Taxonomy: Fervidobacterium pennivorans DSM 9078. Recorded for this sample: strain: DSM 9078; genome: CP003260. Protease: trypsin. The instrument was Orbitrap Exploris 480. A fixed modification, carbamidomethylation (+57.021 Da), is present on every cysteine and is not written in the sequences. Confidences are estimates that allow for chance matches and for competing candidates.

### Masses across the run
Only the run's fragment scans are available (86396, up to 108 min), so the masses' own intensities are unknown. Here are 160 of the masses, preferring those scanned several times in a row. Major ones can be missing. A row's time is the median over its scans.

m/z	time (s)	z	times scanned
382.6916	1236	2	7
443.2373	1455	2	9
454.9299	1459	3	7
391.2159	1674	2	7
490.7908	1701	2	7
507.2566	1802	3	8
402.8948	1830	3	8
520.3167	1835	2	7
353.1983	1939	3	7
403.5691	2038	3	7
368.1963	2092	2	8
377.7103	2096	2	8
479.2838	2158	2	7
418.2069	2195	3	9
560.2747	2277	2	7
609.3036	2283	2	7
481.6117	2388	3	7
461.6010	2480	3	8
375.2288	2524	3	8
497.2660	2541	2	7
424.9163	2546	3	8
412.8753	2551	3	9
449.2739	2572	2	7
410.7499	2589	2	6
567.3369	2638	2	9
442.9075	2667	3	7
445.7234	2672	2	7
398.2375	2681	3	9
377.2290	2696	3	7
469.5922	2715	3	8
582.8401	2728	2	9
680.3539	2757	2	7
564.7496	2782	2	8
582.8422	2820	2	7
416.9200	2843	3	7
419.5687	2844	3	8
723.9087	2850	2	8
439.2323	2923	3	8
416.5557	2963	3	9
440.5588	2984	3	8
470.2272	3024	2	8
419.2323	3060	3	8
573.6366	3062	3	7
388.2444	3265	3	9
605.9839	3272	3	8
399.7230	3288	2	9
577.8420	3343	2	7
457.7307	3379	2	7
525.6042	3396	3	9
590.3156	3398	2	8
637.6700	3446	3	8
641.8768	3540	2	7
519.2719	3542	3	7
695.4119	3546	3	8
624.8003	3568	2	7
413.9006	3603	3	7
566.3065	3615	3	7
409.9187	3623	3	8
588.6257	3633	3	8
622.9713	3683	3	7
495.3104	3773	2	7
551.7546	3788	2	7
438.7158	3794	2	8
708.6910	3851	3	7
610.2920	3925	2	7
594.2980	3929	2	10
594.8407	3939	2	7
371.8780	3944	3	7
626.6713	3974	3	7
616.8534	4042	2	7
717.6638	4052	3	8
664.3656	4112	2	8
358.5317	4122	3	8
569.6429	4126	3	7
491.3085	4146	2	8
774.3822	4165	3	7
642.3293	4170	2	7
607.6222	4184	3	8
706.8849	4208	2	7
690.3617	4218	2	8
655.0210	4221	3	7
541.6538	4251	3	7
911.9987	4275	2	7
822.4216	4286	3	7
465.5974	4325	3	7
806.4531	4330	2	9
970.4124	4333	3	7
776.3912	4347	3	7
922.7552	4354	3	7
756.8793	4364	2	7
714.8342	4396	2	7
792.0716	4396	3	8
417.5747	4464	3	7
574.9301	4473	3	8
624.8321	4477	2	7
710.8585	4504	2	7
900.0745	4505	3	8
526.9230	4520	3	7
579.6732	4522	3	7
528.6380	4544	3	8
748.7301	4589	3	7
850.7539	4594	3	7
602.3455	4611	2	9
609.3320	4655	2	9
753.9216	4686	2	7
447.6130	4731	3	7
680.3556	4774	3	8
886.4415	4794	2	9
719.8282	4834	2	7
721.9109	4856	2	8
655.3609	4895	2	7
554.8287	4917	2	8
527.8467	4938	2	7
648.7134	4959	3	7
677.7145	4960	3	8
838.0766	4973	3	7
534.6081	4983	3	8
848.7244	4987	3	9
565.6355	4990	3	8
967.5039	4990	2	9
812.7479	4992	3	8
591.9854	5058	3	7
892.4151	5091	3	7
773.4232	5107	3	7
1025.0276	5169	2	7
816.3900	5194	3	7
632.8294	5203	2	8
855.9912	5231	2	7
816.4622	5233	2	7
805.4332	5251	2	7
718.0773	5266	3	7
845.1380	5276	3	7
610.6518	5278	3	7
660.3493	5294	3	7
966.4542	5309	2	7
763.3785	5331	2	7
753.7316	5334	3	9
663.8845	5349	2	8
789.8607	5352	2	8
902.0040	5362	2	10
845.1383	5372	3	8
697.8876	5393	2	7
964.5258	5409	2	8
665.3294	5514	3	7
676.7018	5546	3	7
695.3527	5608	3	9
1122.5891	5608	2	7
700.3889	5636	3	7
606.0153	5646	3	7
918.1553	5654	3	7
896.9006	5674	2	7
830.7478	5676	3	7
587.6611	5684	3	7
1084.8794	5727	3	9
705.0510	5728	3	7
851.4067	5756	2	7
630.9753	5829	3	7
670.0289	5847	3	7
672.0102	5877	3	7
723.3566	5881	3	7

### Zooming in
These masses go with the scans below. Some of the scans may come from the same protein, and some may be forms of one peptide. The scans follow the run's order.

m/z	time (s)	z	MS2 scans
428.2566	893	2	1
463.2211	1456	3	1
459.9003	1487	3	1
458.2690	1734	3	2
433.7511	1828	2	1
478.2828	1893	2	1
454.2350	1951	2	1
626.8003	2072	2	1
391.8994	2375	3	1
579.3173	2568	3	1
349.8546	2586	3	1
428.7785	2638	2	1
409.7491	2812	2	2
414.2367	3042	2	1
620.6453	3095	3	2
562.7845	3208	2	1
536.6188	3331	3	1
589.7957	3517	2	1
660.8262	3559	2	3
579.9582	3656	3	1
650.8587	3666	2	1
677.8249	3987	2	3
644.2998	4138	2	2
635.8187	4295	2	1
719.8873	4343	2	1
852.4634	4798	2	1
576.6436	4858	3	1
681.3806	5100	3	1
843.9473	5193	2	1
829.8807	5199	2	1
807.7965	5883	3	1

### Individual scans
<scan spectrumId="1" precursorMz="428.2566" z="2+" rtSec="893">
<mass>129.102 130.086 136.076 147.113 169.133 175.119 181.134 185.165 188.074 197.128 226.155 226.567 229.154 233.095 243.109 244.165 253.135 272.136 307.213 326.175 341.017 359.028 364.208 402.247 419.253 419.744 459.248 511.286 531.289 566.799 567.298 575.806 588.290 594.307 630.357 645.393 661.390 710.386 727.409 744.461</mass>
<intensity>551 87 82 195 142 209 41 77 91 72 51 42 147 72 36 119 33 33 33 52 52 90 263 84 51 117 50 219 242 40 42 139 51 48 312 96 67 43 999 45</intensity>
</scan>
Fragment annotation:
| m/z | ion |
|---|---|
| 175.119 | y1 +R |
| 402.247 | y3 +IN |
| 531.289 | y4 +E |
| 630.357 | y5 +V |
| 727.409 | y6 +P |
| 364.208 | y6 2+ |
| 226.155 | b2 +KP |
| 272.136 | y2-NH3 |
| 710.386 | y6-NH3 |
| 307.213 | b3-H2O |
| 419.253 | prec-H2O 2+ |
| 419.744 | prec-NH3 2+ |
| 169.133 | internal PV-CO |
| 197.128 | internal PV |
Sequence: KPVEINR
Assignment confidence: very high, 99%
Alternatives: none in contention

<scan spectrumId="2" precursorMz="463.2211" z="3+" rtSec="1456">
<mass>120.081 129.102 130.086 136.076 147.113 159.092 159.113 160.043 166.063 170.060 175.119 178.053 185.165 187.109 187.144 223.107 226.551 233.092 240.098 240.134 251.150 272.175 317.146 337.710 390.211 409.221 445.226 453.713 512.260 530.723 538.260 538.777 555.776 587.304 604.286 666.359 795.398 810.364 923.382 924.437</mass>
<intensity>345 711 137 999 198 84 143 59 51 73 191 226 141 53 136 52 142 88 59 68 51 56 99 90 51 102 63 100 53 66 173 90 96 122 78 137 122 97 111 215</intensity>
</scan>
Fragment annotation:
| m/z | ion |
|---|---|
| 175.119 | y1 +R |
| 409.221 | y3 +FS |
| 538.260 | y4 +E |
| 666.359 | y5 +K |
| 795.398 | y6 +E |
| 924.437 | y7 +E |
| 512.260 | y8 2+ +V |
| 555.776 | y9 2+ +S |
| 604.286 | y10-NH3 2+ |
| 159.113 | internal SV-CO |
| 187.109 | internal SV |
| 120.081 | immonium F |
| 136.076 | immonium Y |
Sequence: YNSVEEKEFSR
Assignment confidence: very high, 99%
Alternatives: none in contention

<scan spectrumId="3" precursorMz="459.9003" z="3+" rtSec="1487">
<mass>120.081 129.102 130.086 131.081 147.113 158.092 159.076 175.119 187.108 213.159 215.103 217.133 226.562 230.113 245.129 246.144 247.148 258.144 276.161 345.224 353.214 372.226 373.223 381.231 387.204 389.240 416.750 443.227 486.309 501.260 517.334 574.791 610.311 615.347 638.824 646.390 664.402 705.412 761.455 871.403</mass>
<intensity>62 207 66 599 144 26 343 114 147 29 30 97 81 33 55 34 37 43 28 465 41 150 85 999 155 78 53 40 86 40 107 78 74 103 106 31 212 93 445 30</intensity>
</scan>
Fragment annotation:
| m/z | ion |
|---|---|
| 175.119 | y1 +R |
| 387.204 | y6 2+ |
| 501.260 | y8 2+ +LD |
| 574.791 | y9 2+ +F |
| 610.311 | y10 2+ +A |
| 638.824 | y11 2+ +G |
| 159.076 | b2 +TG |
| 230.113 | b3 +A |
| 158.092 | y1-NH3 |
| 871.403 | y7-NH3 |
| 131.081 | a2 |
| 120.081 | immonium F |
Sequence: TGAFLDQRENAR
Assignment confidence: very high, 99%
Alternatives: none in contention

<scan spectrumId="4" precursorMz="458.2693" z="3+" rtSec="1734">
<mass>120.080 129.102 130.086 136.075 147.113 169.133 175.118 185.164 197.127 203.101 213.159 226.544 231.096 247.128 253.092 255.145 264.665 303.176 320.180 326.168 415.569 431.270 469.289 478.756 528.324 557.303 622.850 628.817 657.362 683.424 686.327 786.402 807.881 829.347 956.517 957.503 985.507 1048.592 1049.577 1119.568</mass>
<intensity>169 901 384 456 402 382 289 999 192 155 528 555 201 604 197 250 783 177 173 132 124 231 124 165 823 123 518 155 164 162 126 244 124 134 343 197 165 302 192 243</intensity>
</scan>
Fragment annotation:
| m/z | ion |
|---|---|
| 147.113 | y1 +K |
| 1048.592 | y8 |
| 622.850 | y10 2+ +PV |
| 415.569 | y10 3+ |
| 557.303 | b9 2+ |
| 129.102 | y1-H2O |
| 130.086 | y1-NH3 |
| 120.080 | immonium F |
Sequence: KPVEINREFIK
Assignment confidence: high, 90%
Alternatives: none in contention

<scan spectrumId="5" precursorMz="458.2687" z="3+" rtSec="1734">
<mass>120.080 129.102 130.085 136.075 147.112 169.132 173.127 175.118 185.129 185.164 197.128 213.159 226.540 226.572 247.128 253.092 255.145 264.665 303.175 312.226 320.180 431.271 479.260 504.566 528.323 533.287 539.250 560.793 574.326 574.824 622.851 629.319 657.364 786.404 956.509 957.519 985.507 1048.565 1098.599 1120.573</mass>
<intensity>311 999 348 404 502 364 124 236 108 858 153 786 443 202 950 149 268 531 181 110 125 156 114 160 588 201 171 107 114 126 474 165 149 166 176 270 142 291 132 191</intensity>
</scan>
Fragment annotation:
| m/z | ion |
|---|---|
| 147.112 | y1 +K |
| 1048.565 | y8 |
| 574.326 | y9 2+ +V |
| 622.851 | y10 2+ +P |
| 129.102 | y1-H2O |
| 130.085 | y1-NH3 |
| 120.080 | immonium F |
| 574.824 | y9 2+ isotope |
Sequence: KPVEINREFIK
Assignment confidence: high, 90%
Alternatives: none in contention

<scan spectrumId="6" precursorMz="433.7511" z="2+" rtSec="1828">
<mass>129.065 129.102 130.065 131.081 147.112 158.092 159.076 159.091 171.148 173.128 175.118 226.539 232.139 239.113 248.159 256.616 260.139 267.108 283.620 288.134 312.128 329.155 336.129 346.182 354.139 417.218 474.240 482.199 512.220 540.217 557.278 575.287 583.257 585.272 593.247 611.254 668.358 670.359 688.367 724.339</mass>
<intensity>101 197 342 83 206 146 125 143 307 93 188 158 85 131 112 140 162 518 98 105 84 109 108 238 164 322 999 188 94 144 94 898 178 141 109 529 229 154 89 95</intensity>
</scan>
Fragment annotation:
| m/z | ion |
|---|---|
| 147.112 | y1 +K |
| 248.159 | y2 +T |
| 668.358 | y6 |
| 129.102 | y1-H2O |
| 171.148 | a2 |
Sequence: VVSYGLTK
Assignment confidence: low, 50%
Alternatives: none in contention
Looks chimeric with: HESWALTGANGR/3 at m/z 433.54, with y1 175.118, y2 232.139, b2 267.108, y3 346.182, b3 354.139, y4 417.218, y5 474.240, b4 540.217, y6 575.287, b5 611.254, b6 724.339

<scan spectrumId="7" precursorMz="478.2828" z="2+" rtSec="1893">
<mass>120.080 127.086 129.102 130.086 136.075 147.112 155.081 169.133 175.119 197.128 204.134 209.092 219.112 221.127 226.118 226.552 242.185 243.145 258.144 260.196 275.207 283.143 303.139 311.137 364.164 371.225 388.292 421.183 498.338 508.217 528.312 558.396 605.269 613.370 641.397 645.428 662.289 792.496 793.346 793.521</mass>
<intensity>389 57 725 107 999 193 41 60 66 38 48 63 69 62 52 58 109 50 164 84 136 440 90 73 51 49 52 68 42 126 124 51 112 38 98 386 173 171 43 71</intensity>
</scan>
Fragment annotation:
| m/z | ion |
|---|---|
| 147.112 | y1 +K |
| 275.207 | y2 +K |
| 388.292 | y3 +I |
| 558.396 | y5 +GI |
| 645.428 | y6 +S |
| 792.496 | y7 +F |
| 311.137 | b2 +YF |
| 129.102 | y1-H2O |
| 130.086 | y1-NH3 |
| 283.143 | a2 |
| 242.185 | internal IK |
| 258.144 | internal SGI |
| 371.225 | internal SGII |
| 120.080 | immonium F |
| 136.075 | immonium Y |
Sequence: YFSGIIKK
Assignment confidence: very high, 99%
Alternatives: none in contention
Looks chimeric with: NKITAIMGPSGCGK/3 at m/z 478.58, with y2 204.134, b2 243.145, y3 364.164, y4 421.183, y5 508.217, b5 528.312, y6 605.269, b6 641.397, y7 662.289

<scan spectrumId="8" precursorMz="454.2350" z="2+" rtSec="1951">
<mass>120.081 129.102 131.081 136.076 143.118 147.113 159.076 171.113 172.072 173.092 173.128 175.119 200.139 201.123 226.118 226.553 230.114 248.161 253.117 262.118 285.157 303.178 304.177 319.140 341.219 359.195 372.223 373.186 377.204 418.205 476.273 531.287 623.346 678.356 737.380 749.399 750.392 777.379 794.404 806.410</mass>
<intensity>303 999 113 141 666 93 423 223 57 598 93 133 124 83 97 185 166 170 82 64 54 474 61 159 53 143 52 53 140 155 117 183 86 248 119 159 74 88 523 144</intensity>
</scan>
Against scan 3, this peptide measures about 470.22 Da lighter. The peaks in common include scan 3's b2, b3 and y1.
Fragment annotation:
| m/z | ion |
|---|---|
| 175.119 | y1 +R |
| 303.178 | y2 +Q |
| 418.205 | y3 +D |
| 531.287 | y4 +L |
| 678.356 | y5 +F |
| 749.399 | y6 +A |
| 806.410 | y7 +G |
| 159.076 | b2 +TG |
| 230.114 | b3 +A |
| 131.081 | a2 |
| 120.081 | immonium F |
Sequence: TGAFLDQR
Assignment confidence: very high, 99%
Alternatives: none in contention
Looks chimeric with: IGNFVETK/2 at m/z 454.25, with y1 147.113, b2 171.113, y2 248.161, b3 285.157, y3 377.204, y4 476.273, y6 737.380, y7 794.404

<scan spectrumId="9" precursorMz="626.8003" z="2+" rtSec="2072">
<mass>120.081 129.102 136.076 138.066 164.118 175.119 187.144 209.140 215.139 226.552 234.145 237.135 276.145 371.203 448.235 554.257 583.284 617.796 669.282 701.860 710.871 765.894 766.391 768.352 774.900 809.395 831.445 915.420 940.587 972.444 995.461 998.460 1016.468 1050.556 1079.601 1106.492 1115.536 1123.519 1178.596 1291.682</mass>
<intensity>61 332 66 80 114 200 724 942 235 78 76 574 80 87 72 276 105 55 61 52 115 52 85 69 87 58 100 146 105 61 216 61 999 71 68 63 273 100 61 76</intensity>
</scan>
Fragment annotation:
| m/z | ion |
|---|---|
| 175.119 | y1 +R |
| 554.257 | y4 +YSE |
| 669.282 | y5 +D |
| 768.352 | y6 +V |
| 915.420 | y7 +F |
| 1016.468 | y8 +T |
| 1115.536 | y9 +V |
| 237.135 | b2 +HV |
| 998.460 | y8-H2O |
| 209.140 | a2 |
| 617.796 | prec-H2O 2+ |
| 120.081 | immonium F |
| 136.076 | immonium Y |
Sequence: HVTFVDYSER
Assignment confidence: very high, 99%
Alternatives: none in contention

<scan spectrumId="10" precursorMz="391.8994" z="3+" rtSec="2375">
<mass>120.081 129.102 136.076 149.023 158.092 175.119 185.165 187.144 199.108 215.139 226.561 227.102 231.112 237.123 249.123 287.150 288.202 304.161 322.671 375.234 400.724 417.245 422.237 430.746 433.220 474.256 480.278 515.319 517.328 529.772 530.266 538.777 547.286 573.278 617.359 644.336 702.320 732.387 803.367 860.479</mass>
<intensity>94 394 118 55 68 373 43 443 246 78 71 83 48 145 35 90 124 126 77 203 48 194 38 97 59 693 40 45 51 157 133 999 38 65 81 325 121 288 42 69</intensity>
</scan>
Fragment annotation:
| m/z | ion |
|---|---|
| 175.119 | y1 +R |
| 304.161 | y2 +E |
| 417.245 | y3 +L |
| 617.359 | y5 +SL |
| 732.387 | y6 +D |
| 860.479 | y7 +K |
| 430.746 | y7 2+ |
| 480.278 | y8 2+ +V |
| 215.139 | b2 +TL |
| 158.092 | y1-NH3 |
| 422.237 | y7-NH3 2+ |
| 187.144 | a2 |
Sequence: TLVKDSLLER
Assignment confidence: very high, 99%
Alternatives: none in contention

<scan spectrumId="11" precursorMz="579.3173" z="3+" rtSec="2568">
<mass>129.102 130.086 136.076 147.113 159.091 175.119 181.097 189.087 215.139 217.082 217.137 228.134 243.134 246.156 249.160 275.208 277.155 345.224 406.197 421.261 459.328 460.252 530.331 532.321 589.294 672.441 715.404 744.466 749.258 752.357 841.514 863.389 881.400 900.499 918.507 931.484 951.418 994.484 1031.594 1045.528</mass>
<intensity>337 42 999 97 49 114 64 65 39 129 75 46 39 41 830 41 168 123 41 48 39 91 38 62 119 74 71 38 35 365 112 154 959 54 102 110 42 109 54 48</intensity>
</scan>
Fragment annotation:
| m/z | ion |
|---|---|
| 147.113 | y1 +K |
| 275.208 | y2 +K |
| 459.328 | y4 +AI |
| 672.441 | y6 +NV |
| 951.418 | b7 |
| 129.102 | y1-H2O |
| 130.086 | y1-NH3 |
| 136.076 | immonium Y |
| 159.091 | immonium W |
Sequence: YQSKEEWINVAIKK
Assignment confidence: high, 90%
Alternatives: none in contention
Looks chimeric with: YIEYEDVAR/2 at m/z 579.28, with y1 175.119, y2 246.156, b2 277.155, y3 345.224, b3 406.197, y4 460.252, y5 589.294, y6 752.357, y7 881.400, y8 994.484

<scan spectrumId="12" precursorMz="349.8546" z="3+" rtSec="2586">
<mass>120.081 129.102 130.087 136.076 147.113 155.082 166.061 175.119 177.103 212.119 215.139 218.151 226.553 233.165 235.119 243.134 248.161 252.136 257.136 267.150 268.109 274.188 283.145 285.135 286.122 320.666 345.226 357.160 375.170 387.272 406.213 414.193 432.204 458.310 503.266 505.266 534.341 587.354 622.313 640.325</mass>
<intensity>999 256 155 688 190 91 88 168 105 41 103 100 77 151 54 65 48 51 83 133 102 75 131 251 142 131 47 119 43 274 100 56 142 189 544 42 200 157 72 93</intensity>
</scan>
Fragment annotation:
| m/z | ion |
|---|---|
| 147.113 | y1 +K |
| 218.151 | y2 +A |
| 406.213 | y4 +GM |
| 503.266 | y5 +P |
| 252.136 | y5 2+ |
| 640.325 | y6 +H |
| 320.666 | y6 2+ |
| 129.102 | y1-H2O |
| 130.087 | y1-NH3 |
| 233.165 | a2 |
| 286.122 | internal PGM |
| 357.160 | internal PGMA |
| 432.204 | internal FFH |
| 120.081 | immonium F |
Sequence: LFFHPGMAK
Assignment confidence: very high, 99%
Alternatives: none in contention

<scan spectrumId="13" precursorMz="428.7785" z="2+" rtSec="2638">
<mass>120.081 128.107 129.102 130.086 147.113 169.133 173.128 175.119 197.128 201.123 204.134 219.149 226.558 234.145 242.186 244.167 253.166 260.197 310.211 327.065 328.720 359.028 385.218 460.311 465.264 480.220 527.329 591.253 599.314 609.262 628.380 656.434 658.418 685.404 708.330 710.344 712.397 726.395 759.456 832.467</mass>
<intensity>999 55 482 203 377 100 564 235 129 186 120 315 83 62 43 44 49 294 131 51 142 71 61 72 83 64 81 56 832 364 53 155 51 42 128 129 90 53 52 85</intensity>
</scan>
Fragment annotation:
| m/z | ion |
|---|---|
| 147.113 | y1 +K |
| 234.145 | y2 +S |
| 460.311 | y4 +LI |
| 656.434 | y6 +PV |
| 328.720 | y6 2+ |
| 201.123 | b2 +TV |
| 129.102 | y1-H2O |
| 130.086 | y1-NH3 |
| 173.128 | a2 |
| 310.211 | internal PVL |
Sequence: TVPVLISK
Assignment confidence: very high, 98%
Alternatives: none in contention

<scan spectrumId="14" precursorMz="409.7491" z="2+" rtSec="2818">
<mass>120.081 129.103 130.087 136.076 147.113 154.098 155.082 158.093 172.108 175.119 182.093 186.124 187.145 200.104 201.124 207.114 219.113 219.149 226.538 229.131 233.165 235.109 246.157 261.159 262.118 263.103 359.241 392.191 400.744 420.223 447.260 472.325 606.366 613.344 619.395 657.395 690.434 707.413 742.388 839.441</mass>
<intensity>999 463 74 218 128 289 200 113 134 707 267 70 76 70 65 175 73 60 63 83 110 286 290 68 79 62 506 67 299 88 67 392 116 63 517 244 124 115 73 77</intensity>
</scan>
Fragment annotation:
| m/z | ion |
|---|---|
| 175.119 | y1 +R |
| 246.157 | y2 +A |
| 359.241 | y3 +I |
| 472.325 | y4 +L |
| 619.395 | y5 +F |
| 690.434 | y6 +A |
| 200.104 | b2 +QA |
| 158.093 | y1-NH3 |
| 229.131 | y2-NH3 |
| 182.093 | b2-H2O |
| 172.108 | a2 |
| 400.744 | prec-H2O 2+ |
| 219.113 | internal AF |
| 233.165 | internal FL-CO |
| 261.159 | internal FL |
| 120.081 | immonium F |
Sequence: QAFLIAR
Assignment confidence: very high, 99%
Alternatives: none in contention

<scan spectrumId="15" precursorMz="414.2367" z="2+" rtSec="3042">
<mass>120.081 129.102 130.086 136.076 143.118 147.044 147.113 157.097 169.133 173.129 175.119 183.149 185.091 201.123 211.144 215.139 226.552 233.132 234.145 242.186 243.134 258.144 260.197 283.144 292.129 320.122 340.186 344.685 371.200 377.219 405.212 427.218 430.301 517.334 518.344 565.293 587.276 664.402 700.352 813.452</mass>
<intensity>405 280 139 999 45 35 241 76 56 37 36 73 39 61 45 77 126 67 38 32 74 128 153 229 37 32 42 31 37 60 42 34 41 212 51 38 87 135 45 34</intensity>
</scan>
Compared with scan 7, the neutral mass is about 128.09 Da lighter. The peaks in common include that scan's y1. Moved by the same mass: that scan's y3 to 260.197 (y2 here), y5 to 430.301 (y4 here), y6 to 517.334 (y5 here), y7 to 664.402 (y6 here).
Fragment annotation:
| m/z | ion |
|---|---|
| 147.113 | y1 +K |
| 260.197 | y2 +I |
| 430.301 | y4 +GI |
| 517.334 | y5 +S |
| 664.402 | y6 +F |
| 129.102 | y1-H2O |
| 130.086 | y1-NH3 |
| 242.186 | y2-H2O |
| 283.144 | a2 |
| 258.144 | internal SGI |
| 292.129 | internal FSG |
| 405.212 | internal FSGI |
| 120.081 | immonium F |
| 136.076 | immonium Y |
Sequence: YFSGIIK
Assignment confidence: high, 85%
Alternatives: YFSGILK [very low, 15%]

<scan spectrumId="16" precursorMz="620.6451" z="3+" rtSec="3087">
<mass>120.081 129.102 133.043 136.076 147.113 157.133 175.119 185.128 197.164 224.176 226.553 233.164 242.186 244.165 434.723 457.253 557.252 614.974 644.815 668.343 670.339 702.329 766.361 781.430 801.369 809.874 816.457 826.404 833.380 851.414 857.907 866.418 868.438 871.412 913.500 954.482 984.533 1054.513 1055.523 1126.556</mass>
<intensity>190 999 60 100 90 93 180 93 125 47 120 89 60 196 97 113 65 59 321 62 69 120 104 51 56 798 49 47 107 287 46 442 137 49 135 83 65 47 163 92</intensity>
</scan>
Fragment annotation:
| m/z | ion |
|---|---|
| 175.119 | y1 +R |
| 868.438 | y6 |
| 434.723 | y6 2+ |
| 644.815 | y9 2+ +FCI |
| 702.329 | y10 2+ +D |
| 766.361 | y11 2+ +Q |
| 809.874 | y12 2+ +S |
| 866.418 | y13 2+ +L |
| 242.186 | b2 +KL |
| 851.414 | y6-NH3 |
| 801.369 | y12-NH3 2+ |
| 857.907 | y13-NH3 2+ |
| 224.176 | b2-H2O |
| 614.974 | prec-NH3 3+ |
| 120.081 | immonium F |
| 133.043 | immonium C(cam) |
| 136.076 | immonium Y |
Sequence: KLSQDFCIPYYNRR
Assignment confidence: very high, 99%
Alternatives: none in contention

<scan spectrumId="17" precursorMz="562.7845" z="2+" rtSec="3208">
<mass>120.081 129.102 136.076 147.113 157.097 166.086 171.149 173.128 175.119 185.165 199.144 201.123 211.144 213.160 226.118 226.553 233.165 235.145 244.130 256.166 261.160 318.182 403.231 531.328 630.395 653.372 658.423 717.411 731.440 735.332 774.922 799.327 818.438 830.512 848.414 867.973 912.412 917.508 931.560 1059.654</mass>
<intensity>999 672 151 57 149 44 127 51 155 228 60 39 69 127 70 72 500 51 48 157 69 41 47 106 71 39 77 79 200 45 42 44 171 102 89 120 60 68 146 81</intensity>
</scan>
Fragment annotation:
| m/z | ion |
|---|---|
| 147.113 | y1 +K |
| 799.327 | y6 |
| 912.412 | y7 +L |
| 213.160 | b2 +IV |
| 129.102 | y1-H2O |
| 735.332 | y6-CH4SO |
| 848.414 | y7-CH4SO |
| 185.165 | a2 |
| 120.081 | immonium F |
Sequence: IVLFNEDM(+15.99)K
Assignment confidence: high, 90%
Alternatives: none in contention

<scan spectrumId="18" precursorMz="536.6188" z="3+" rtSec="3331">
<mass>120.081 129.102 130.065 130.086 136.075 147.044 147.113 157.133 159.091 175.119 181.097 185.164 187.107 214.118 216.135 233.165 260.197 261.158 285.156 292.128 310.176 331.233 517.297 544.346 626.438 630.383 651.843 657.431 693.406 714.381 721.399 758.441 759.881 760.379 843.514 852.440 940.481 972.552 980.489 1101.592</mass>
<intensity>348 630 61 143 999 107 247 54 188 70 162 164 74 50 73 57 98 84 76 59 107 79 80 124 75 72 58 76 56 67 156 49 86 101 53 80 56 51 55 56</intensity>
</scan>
Relative to scan 11, the neutral mass is about 128.10 Da lighter. The peaks in common include that scan's y1. Moved by the same mass: scan 11's y4 to 331.233 (y3 here), y6 to 544.346 (y5 here).
Fragment annotation:
| m/z | ion |
|---|---|
| 147.113 | y1 +K |
| 260.197 | y2 +I |
| 331.233 | y3 +A |
| 544.346 | y5 +NV |
| 657.431 | y6 +I |
| 843.514 | y7 +W |
| 972.552 | y8 +E |
| 1101.592 | y9 +E |
| 292.128 | b2 +YQ |
| 129.102 | y1-H2O |
| 130.086 | y1-NH3 |
| 714.381 | y12-NH3 2+ |
| 214.118 | internal NV |
| 216.135 | internal SK |
| 285.156 | internal NVA |
| 136.075 | immonium Y |
| 159.091 | immonium W |
Sequence: YQSKEEWINVAIK
Assignment confidence: very high, 99%
Alternatives: none in contention

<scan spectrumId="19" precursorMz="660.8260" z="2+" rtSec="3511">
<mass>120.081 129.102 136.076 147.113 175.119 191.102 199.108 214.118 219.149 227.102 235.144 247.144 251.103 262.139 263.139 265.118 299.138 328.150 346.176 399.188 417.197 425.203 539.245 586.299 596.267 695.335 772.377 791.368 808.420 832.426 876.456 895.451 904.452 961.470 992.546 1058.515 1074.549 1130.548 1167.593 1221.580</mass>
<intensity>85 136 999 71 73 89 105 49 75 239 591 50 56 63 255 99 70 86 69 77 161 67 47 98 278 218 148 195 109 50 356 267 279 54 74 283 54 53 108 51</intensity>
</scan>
Fragment annotation:
| m/z | ion |
|---|---|
| 147.113 | y1 +K |
| 262.139 | y2 +D |
| 425.203 | y3 +Y |
| 539.245 | y4 +N |
| 596.267 | y5 +G |
| 695.335 | y6 +V |
| 808.420 | y7 +L |
| 895.451 | y8 +S |
| 1058.515 | y9 +Y |
| 1221.580 | y10 +Y |
| 263.139 | b2 +VY |
| 129.102 | y1-H2O |
| 235.144 | a2 |
| 251.103 | internal YS |
| 136.076 | immonium Y |
Sequence: VYYSLVGNYDK
Assignment confidence: very high, 99%
Alternatives: none in contention

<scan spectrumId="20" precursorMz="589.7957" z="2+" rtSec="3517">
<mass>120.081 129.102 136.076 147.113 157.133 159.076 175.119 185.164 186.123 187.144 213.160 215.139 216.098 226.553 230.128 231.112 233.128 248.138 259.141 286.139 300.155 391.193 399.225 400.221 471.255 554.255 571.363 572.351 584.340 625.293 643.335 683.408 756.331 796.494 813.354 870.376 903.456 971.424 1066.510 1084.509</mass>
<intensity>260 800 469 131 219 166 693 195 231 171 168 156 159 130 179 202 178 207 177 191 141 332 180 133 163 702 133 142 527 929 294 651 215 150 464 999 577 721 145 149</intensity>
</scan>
Fragment annotation:
| m/z | ion |
|---|---|
| 175.119 | y1 +R |
| 643.335 | y5 |
| 903.456 | y7 +PY |
| 400.221 | y3-NH3 |
| 248.138 | a2 |
| 120.081 | immonium F |
| 136.076 | immonium Y |
Sequence: QFPYPEEIR
Assignment confidence: high, 90%
Alternatives: none in contention
Looks chimeric with: GKVDAIVLTGGMAYSER/3 at m/z 589.64, with b2 186.123, y3 391.193, b5 471.255, y4 554.255, b6 584.340, y5 625.293, b7 683.408, y6 756.331, b8 796.494, y7 813.354, y8 870.376, y9 971.424, y10 1084.509

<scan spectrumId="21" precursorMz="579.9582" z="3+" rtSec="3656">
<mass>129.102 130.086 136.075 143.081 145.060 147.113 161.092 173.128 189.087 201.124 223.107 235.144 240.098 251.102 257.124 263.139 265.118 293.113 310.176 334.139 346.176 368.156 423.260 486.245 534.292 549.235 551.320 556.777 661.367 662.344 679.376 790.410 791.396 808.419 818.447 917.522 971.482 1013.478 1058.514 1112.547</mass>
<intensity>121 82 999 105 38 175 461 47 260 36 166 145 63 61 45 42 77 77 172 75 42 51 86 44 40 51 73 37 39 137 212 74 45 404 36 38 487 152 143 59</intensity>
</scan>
Compared with scan 19, the neutral mass is about 417.22 Da heavier. Recurring here: that scan's b2. Moved by the same mass: that scan's y5 to 1013.478 (y8 here), y6 to 1112.547 (y9 here).
Fragment annotation:
| m/z | ion |
|---|---|
| 1013.478 | y8 |
| 1112.547 | y9 +V |
| 556.777 | y9 2+ |
| 263.139 | b2 +VY |
| 235.144 | a2 |
| 136.075 | immonium Y |
Sequence: VYYSLVGNYDKFNR
Assignment confidence: low, 60%
Alternatives: none in contention

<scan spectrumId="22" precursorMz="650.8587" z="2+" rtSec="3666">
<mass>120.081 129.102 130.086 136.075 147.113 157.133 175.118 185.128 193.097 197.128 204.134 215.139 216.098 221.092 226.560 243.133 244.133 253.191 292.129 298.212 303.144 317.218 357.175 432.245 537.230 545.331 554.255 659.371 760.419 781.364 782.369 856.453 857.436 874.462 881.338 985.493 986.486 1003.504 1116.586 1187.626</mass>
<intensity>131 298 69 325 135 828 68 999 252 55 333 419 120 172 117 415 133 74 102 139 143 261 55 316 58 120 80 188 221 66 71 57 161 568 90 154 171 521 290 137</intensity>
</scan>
Fragment annotation:
| m/z | ion |
|---|---|
| 147.113 | y1 +K |
| 204.134 | y2 +G |
| 317.218 | y3 +L |
| 432.245 | y4 +D |
| 545.331 | y5 +I |
| 659.371 | y6 +N |
| 760.419 | y7 +T |
| 874.462 | y8 +N |
| 1003.504 | y9 +E |
| 1116.586 | y10 +L |
| 1187.626 | y11 +A |
| 185.128 | b2 +LA |
| 298.212 | b3 +L |
| 129.102 | y1-H2O |
| 130.086 | y1-NH3 |
| 856.453 | y8-H2O |
| 857.436 | y8-NH3 |
| 985.493 | y9-H2O |
| 986.486 | y9-NH3 |
| 157.133 | a2 |
| 215.139 | internal LE-CO |
| 216.098 | internal NT |
| 243.133 | internal LE |
| 357.175 | internal LEN |
Sequence: LALENTNIDLGK
Assignment confidence: very high, 99%
Alternatives: none in contention

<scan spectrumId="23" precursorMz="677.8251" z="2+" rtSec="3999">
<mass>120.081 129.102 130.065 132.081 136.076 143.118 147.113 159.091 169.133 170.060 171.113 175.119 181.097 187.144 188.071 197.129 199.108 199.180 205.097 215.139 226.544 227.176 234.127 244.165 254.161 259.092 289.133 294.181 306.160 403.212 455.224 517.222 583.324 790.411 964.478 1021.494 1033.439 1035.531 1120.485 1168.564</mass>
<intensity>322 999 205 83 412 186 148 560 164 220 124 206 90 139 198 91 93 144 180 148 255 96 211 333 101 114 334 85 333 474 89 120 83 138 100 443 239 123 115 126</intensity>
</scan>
Fragment annotation:
| m/z | ion |
|---|---|
| 147.113 | y1 +K |
| 244.165 | y2 +P |
| 964.478 | y9 |
| 1021.494 | y10 +G |
| 1168.564 | y11 +F |
| 129.102 | y1-H2O |
| 306.160 | a2 |
| 120.081 | immonium F |
| 136.076 | immonium Y |
| 159.091 | immonium W |
Sequence: WFGGGSYDQLPK
Assignment confidence: high, 90%
Alternatives: none in contention

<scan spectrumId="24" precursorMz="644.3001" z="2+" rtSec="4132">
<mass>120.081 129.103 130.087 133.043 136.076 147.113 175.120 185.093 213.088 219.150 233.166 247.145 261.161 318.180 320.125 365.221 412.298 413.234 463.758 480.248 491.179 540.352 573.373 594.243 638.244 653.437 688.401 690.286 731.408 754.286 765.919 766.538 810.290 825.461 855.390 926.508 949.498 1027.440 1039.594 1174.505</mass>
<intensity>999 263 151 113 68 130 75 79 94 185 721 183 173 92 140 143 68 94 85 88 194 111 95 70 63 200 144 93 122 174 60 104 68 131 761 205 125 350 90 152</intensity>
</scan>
Fragment annotation:
| m/z | ion |
|---|---|
| 147.113 | y1 +K |
| 365.221 | y3 +FA |
| 480.248 | y4 +D |
| 855.390 | y7 +PDY |
| 1027.440 | y9 +GD |
| 1174.505 | y10 +F |
| 261.161 | b2 +IF |
| 318.180 | b3 +G |
| 129.103 | y1-H2O |
| 130.087 | y1-NH3 |
| 233.166 | a2 |
| 185.093 | internal DP-CO |
| 213.088 | internal DP |
| 320.125 | internal FGD |
| 491.179 | internal DPDY |
| 638.244 | internal PDYDF |
| 120.081 | immonium F |
| 136.076 | immonium Y |
Sequence: IFGDPDYDFAK
Assignment confidence: very high, 99%
Alternatives: none in contention

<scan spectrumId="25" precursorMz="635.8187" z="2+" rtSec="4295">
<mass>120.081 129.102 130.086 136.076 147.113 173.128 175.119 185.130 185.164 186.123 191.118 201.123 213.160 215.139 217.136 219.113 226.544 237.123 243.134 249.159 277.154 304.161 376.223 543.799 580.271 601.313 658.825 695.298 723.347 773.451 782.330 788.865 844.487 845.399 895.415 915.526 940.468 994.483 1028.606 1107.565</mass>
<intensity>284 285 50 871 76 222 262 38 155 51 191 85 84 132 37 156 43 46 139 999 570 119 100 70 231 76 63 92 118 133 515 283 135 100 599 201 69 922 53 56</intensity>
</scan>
Fragment annotation:
| m/z | ion |
|---|---|
| 175.119 | y1 +R |
| 304.161 | y2 +E |
| 580.271 | y4 +FE |
| 695.298 | y5 +D |
| 782.330 | y6 +S |
| 895.415 | y7 +L |
| 994.483 | y8 +V |
| 1107.565 | y9 +I |
| 277.154 | b2 +YI |
| 376.223 | b3 +V |
| 249.159 | a2 |
| 173.128 | internal LS-CO |
| 185.164 | internal IV-CO |
| 201.123 | internal LS |
| 213.160 | internal IV |
| 120.081 | immonium F |
| 136.076 | immonium Y |
Sequence: YIVLSDFEER
Assignment confidence: very high, 99%
Alternatives: none in contention
Looks chimeric with: ELIAAGSLIVER/2 at m/z 635.87, with b2 243.134, y7 773.451, y8 844.487, y9 915.526, y10 1028.606

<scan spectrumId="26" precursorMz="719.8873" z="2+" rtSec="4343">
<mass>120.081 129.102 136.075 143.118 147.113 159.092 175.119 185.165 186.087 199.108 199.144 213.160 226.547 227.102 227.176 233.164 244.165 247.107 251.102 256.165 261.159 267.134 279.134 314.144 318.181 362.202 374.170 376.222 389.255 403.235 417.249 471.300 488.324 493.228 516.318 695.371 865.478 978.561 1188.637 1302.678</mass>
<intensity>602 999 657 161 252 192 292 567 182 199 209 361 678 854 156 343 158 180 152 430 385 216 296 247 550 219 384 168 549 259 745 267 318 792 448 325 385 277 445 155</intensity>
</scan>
Fragment annotation:
| m/z | ion |
|---|---|
| 147.113 | y1 +K |
| 362.202 | y3 +NT |
| 695.371 | y6 +GYI |
| 865.478 | y8 +GI |
| 978.561 | y9 +L |
| 186.087 | b2 +AN |
| 314.144 | b3 +Q |
| 129.102 | y1-H2O |
| 318.181 | internal FLG |
| 120.081 | immonium F |
| 136.075 | immonium Y |
Sequence: ANQFLGIGYINTK
Assignment confidence: very high, 99%
Alternatives: none in contention

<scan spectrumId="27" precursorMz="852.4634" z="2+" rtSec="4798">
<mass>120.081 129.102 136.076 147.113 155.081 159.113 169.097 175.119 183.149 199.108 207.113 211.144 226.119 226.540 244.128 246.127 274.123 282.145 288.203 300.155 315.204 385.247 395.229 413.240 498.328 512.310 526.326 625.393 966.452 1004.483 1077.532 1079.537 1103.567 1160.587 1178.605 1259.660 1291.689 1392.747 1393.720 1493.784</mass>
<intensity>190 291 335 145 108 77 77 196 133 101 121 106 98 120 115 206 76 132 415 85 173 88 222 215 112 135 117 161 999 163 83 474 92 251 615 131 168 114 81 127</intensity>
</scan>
Fragment annotation:
| m/z | ion |
|---|---|
| 175.119 | y1 +R |
| 288.203 | y2 +I |
| 966.452 | y8 |
| 1079.537 | y9 +L |
| 1178.605 | y10 +V |
| 1291.689 | y11 +I |
| 1392.747 | y12 +T |
| 1493.784 | y13 +T |
| 211.144 | b2 +LP |
| 413.240 | b4 +TT |
| 526.326 | b5 +I |
| 625.393 | b6 +V |
| 1160.587 | y10-H2O |
| 395.229 | b4-H2O |
| 183.149 | a2 |
| 385.247 | a4 |
| 498.328 | a5 |
| 199.108 | internal PT |
| 282.145 | internal PTT-H2O |
| 300.155 | internal PTT |
| 512.310 | internal PTTIV |
| 136.076 | immonium Y |
Sequence: LPTTIVLPESSYDIR
Assignment confidence: very high, 99%
Alternatives: none in contention

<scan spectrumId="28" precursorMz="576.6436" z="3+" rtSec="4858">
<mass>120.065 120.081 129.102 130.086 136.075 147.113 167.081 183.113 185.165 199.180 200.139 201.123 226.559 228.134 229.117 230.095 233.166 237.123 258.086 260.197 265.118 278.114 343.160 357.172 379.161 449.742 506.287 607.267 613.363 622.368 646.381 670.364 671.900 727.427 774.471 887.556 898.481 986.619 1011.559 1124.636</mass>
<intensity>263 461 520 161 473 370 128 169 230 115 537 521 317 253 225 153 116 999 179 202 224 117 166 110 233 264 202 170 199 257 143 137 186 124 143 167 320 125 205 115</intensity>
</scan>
Fragment annotation:
| m/z | ion |
|---|---|
| 120.065 | y1 +T |
| 379.161 | y3 +CV |
| 670.364 | b6 |
| 898.481 | b8 +ID |
| 449.742 | b8 2+ |
| 1011.559 | b9 +I |
| 506.287 | b9 2+ |
| 1124.636 | b10 +L |
| 201.123 | y2-H2O |
| 136.075 | immonium Y |
Sequence: HKGYALIDILQPCVT
Assignment confidence: moderate, 80%
Alternatives: none in contention

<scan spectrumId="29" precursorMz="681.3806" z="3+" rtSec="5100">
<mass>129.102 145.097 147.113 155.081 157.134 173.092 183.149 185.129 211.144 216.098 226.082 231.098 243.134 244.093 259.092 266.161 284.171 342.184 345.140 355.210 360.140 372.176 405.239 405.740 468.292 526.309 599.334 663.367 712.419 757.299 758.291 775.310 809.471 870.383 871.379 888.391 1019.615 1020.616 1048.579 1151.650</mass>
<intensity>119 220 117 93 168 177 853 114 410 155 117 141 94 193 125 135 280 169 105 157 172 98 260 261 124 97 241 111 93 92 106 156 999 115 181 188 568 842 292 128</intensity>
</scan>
Fragment annotation:
| m/z | ion |
|---|---|
| 147.113 | y1 +K |
| 185.129 | b2 +LA |
| 129.102 | y1-H2O |
| 157.134 | a2 |
Sequence: LALENTNIDLGKWTNIVK
Assignment confidence: low, 60%
Alternatives: none in contention

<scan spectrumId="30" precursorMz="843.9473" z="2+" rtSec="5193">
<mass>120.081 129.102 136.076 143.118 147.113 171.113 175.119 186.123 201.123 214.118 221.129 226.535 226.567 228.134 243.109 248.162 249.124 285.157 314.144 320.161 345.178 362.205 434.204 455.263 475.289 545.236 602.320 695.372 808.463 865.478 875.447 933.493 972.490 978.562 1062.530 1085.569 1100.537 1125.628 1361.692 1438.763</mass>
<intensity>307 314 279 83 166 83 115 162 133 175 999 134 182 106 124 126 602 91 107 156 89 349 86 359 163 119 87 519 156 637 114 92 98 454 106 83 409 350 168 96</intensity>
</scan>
Compared with scan 26, this peptide measures about 248.12 Da heavier. Recurring here: scan 26's y1, y3, y6, y8 and y9. Shifted by that mass: that scan's b2 to 434.204 (b4 here).
Fragment annotation:
| m/z | ion |
|---|---|
| 147.113 | y1 +K |
| 248.162 | y2 +T |
| 362.205 | y3 +N |
| 475.289 | y4 +I |
| 695.372 | y6 +GY |
| 808.463 | y7 +I |
| 865.478 | y8 +G |
| 978.562 | y9 +L |
| 1125.628 | y10 +F |
| 1438.763 | y13 +ANQ |
| 249.124 | b2 +TF |
| 320.161 | b3 +A |
| 434.204 | b4 +N |
| 129.102 | y1-H2O |
| 345.178 | y3-NH3 |
| 545.236 | b5-NH3 |
| 221.129 | a2 |
| 143.118 | internal LG-CO |
| 171.113 | internal LG |
| 228.134 | internal IN |
| 243.109 | internal NQ |
| 314.144 | internal ANQ |
| 120.081 | immonium F |
| 136.076 | immonium Y |
Sequence: TFANQFLGIGYINTK
Assignment confidence: very high, 99%
Alternatives: none in contention

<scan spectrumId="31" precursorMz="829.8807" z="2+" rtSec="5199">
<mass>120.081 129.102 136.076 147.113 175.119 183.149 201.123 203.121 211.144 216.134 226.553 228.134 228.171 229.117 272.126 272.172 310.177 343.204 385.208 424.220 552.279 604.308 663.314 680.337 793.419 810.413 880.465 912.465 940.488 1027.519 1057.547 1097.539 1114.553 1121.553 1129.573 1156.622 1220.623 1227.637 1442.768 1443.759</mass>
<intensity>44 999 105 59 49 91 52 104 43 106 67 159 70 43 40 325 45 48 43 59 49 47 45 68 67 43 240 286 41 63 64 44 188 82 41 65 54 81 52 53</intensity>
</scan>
Fragment annotation:
| m/z | ion |
|---|---|
| 175.119 | y1 +R |
| 272.172 | y2 +P |
| 810.413 | y6 |
| 1097.539 | y9 +GMV |
| 203.121 | a2 |
| 120.081 | immonium F |
| 136.076 | immonium Y |
Sequence: MVTDDGMVYFIDPR
Assignment confidence: moderate, 80%
Alternatives: none in contention

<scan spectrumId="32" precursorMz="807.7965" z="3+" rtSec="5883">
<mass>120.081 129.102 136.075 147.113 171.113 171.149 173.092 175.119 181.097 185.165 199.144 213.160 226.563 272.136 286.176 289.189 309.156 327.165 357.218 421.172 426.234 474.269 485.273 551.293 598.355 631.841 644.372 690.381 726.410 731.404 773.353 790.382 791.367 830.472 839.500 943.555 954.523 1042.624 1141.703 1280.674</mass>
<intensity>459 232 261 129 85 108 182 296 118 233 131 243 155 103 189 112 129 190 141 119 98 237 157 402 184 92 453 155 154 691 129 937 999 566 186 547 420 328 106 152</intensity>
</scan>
Fragment annotation:
| m/z | ion |
|---|---|
| 147.113 | y1 +K |
| 289.189 | y3 +AA |
| 474.269 | y5 +GQ |
| 644.372 | y7 +GI |
| 731.404 | y8 +S |
| 830.472 | y9 +V |
| 943.555 | y10 +L |
| 1042.624 | y11 +V |
| 1141.703 | y12 +V |
| 173.092 | b2 +TA |
| 286.176 | b3 +L |
| 485.273 | b5 +AQ |
| 598.355 | b6 +L |
| 726.410 | b7 +Q |
| 839.500 | b8 +L |
| 954.523 | b9 +D |
| 1280.674 | b12 +PTQ |
| 129.102 | y1-H2O |
| 171.113 | internal GI |
| 171.149 | internal VV-CO |
| 185.165 | internal VL-CO |
| 199.144 | internal VV |
| 213.160 | internal VL |
| 309.156 | internal PTQ-H2O |
| 327.165 | internal PTQ |
| 426.234 | internal PTQV |
Sequence: TALAQLQLDPTQVVLVSGIGQAAK
Assignment confidence: very high, 99%
Alternatives: none in contention

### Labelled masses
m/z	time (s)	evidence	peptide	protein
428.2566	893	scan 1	KPVEINR	SAM-dependent methyltransferase (H9UBT9)
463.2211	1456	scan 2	YNSVEEKEFSR	DUF4940 domain-containing protein (H9UD48)
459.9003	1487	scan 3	TGAFLDQRENAR	SAM-dependent methyltransferase (H9UBT9)
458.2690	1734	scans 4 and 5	KPVEINREFIK	SAM-dependent methyltransferase (H9UBT9)
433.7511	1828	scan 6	VVSYGLTK (uncertain)	O-methyltransferase (H9UEZ4), if the peptide is right
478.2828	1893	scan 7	YFSGIIKK	DUF4940 domain-containing protein (H9UD48)
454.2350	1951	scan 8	TGAFLDQR	SAM-dependent methyltransferase (H9UBT9)
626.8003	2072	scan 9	HVTFVDYSER	SAM-dependent methyltransferase (H9UBT9)
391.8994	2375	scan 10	TLVKDSLLER	O-methyltransferase (H9UEZ4)
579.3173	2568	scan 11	YQSKEEWINVAIKK	O-methyltransferase (H9UEZ4)
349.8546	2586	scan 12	LFFHPGMAK	O-methyltransferase (H9UEZ4)
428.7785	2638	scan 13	TVPVLISK	PEGA domain-containing protein (H9UBK4)
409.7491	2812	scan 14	QAFLIAR	DUF4940 domain-containing protein (H9UD48)
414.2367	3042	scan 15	YFSGIIK	DUF4940 domain-containing protein (H9UD48)
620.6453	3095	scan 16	KLSQDFCIPYYNRR	O-methyltransferase (H9UEZ4)
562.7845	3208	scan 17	IVLFNEDM(+15.99)K	O-methyltransferase (H9UEZ4)
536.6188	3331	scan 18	YQSKEEWINVAIK	O-methyltransferase (H9UEZ4)
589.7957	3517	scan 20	QFPYPEEIR	DUF4940 domain-containing protein (H9UD48)
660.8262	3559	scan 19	VYYSLVGNYDK	Nucleoside-diphosphate-sugar pyrophosphorylase family protein (H9UEH1)
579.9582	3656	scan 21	VYYSLVGNYDKFNR (uncertain)	Nucleoside-diphosphate-sugar pyrophosphorylase family protein (H9UEH1), if the peptide is right
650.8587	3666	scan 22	LALENTNIDLGK	DUF4940 domain-containing protein (H9UD48)
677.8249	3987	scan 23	WFGGGSYDQLPK	DUF4940 domain-containing protein (H9UD48)
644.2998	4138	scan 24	IFGDPDYDFAK	Nucleoside-diphosphate-sugar pyrophosphorylase family protein (H9UEH1)
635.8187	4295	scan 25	YIVLSDFEER	DUF4940 domain-containing protein (H9UD48)
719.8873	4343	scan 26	ANQFLGIGYINTK	SAM-dependent methyltransferase (H9UBT9)
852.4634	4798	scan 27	LPTTIVLPESSYDIR	PEGA domain-containing protein (H9UBK4)
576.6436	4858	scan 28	HKGYALIDILQPCVT (uncertain)	2-oxoacid:acceptor oxidoreductase, beta subunit, pyruvate/2-ketoisovalerate family (H9UA98), if the peptide is right
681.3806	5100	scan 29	LALENTNIDLGKWTNIVK (uncertain)	DUF4940 domain-containing protein (H9UD48), if the peptide is right
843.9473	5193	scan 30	TFANQFLGIGYINTK	SAM-dependent methyltransferase (H9UBT9)
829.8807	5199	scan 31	MVTDDGMVYFIDPR (uncertain)	Nucleoside-diphosphate-sugar pyrophosphorylase family protein (H9UEH1), if the peptide is right
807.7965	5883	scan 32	TALAQLQLDPTQVVLVSGIGQAAK	2-oxoacid:acceptor oxidoreductase, beta subunit, pyruvate/2-ketoisovalerate family (H9UA98)

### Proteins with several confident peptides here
- Scans 1, 3, 4, 5, 8, 9, 26 and 30: 7 peptides of SAM-dependent methyltransferase (Ferpe_0868, H9UBT9). These scans cover residues 47-61, 72-82, 199-210 and 242-251 of its 397 residues.
- Scans 2, 7, 14, 15, 20, 22, 23 and 25: 8 peptides of DUF4940 domain-containing protein (Ferpe_1365, H9UD48). These scans cover residues 75-83, 103-113, 161-191 and 198-215 of its 257 residues. Scan 29 may belong here too.
- Scans 10, 11, 12, 16, 17 and 18: 6 peptides of O-methyltransferase (Ferpe_2040, H9UEZ4). These scans cover residues 46-59, 91-99, 166-188 and 250-259 of its 284 residues. Scan 6 may belong here too.
- Scans 13 and 27: 2 peptides of PEGA domain-containing protein (Ferpe_0780, H9UBK4). These scans cover residues 251-265 and 349-356 of its 473 residues.
- Scans 19 and 24: 2 peptides of Nucleoside-diphosphate-sugar pyrophosphorylase family protein (Ferpe_1864, H9UEH1). These scans cover residues 397-418 of its 498 residues. Scans 21 and 31 may belong here too.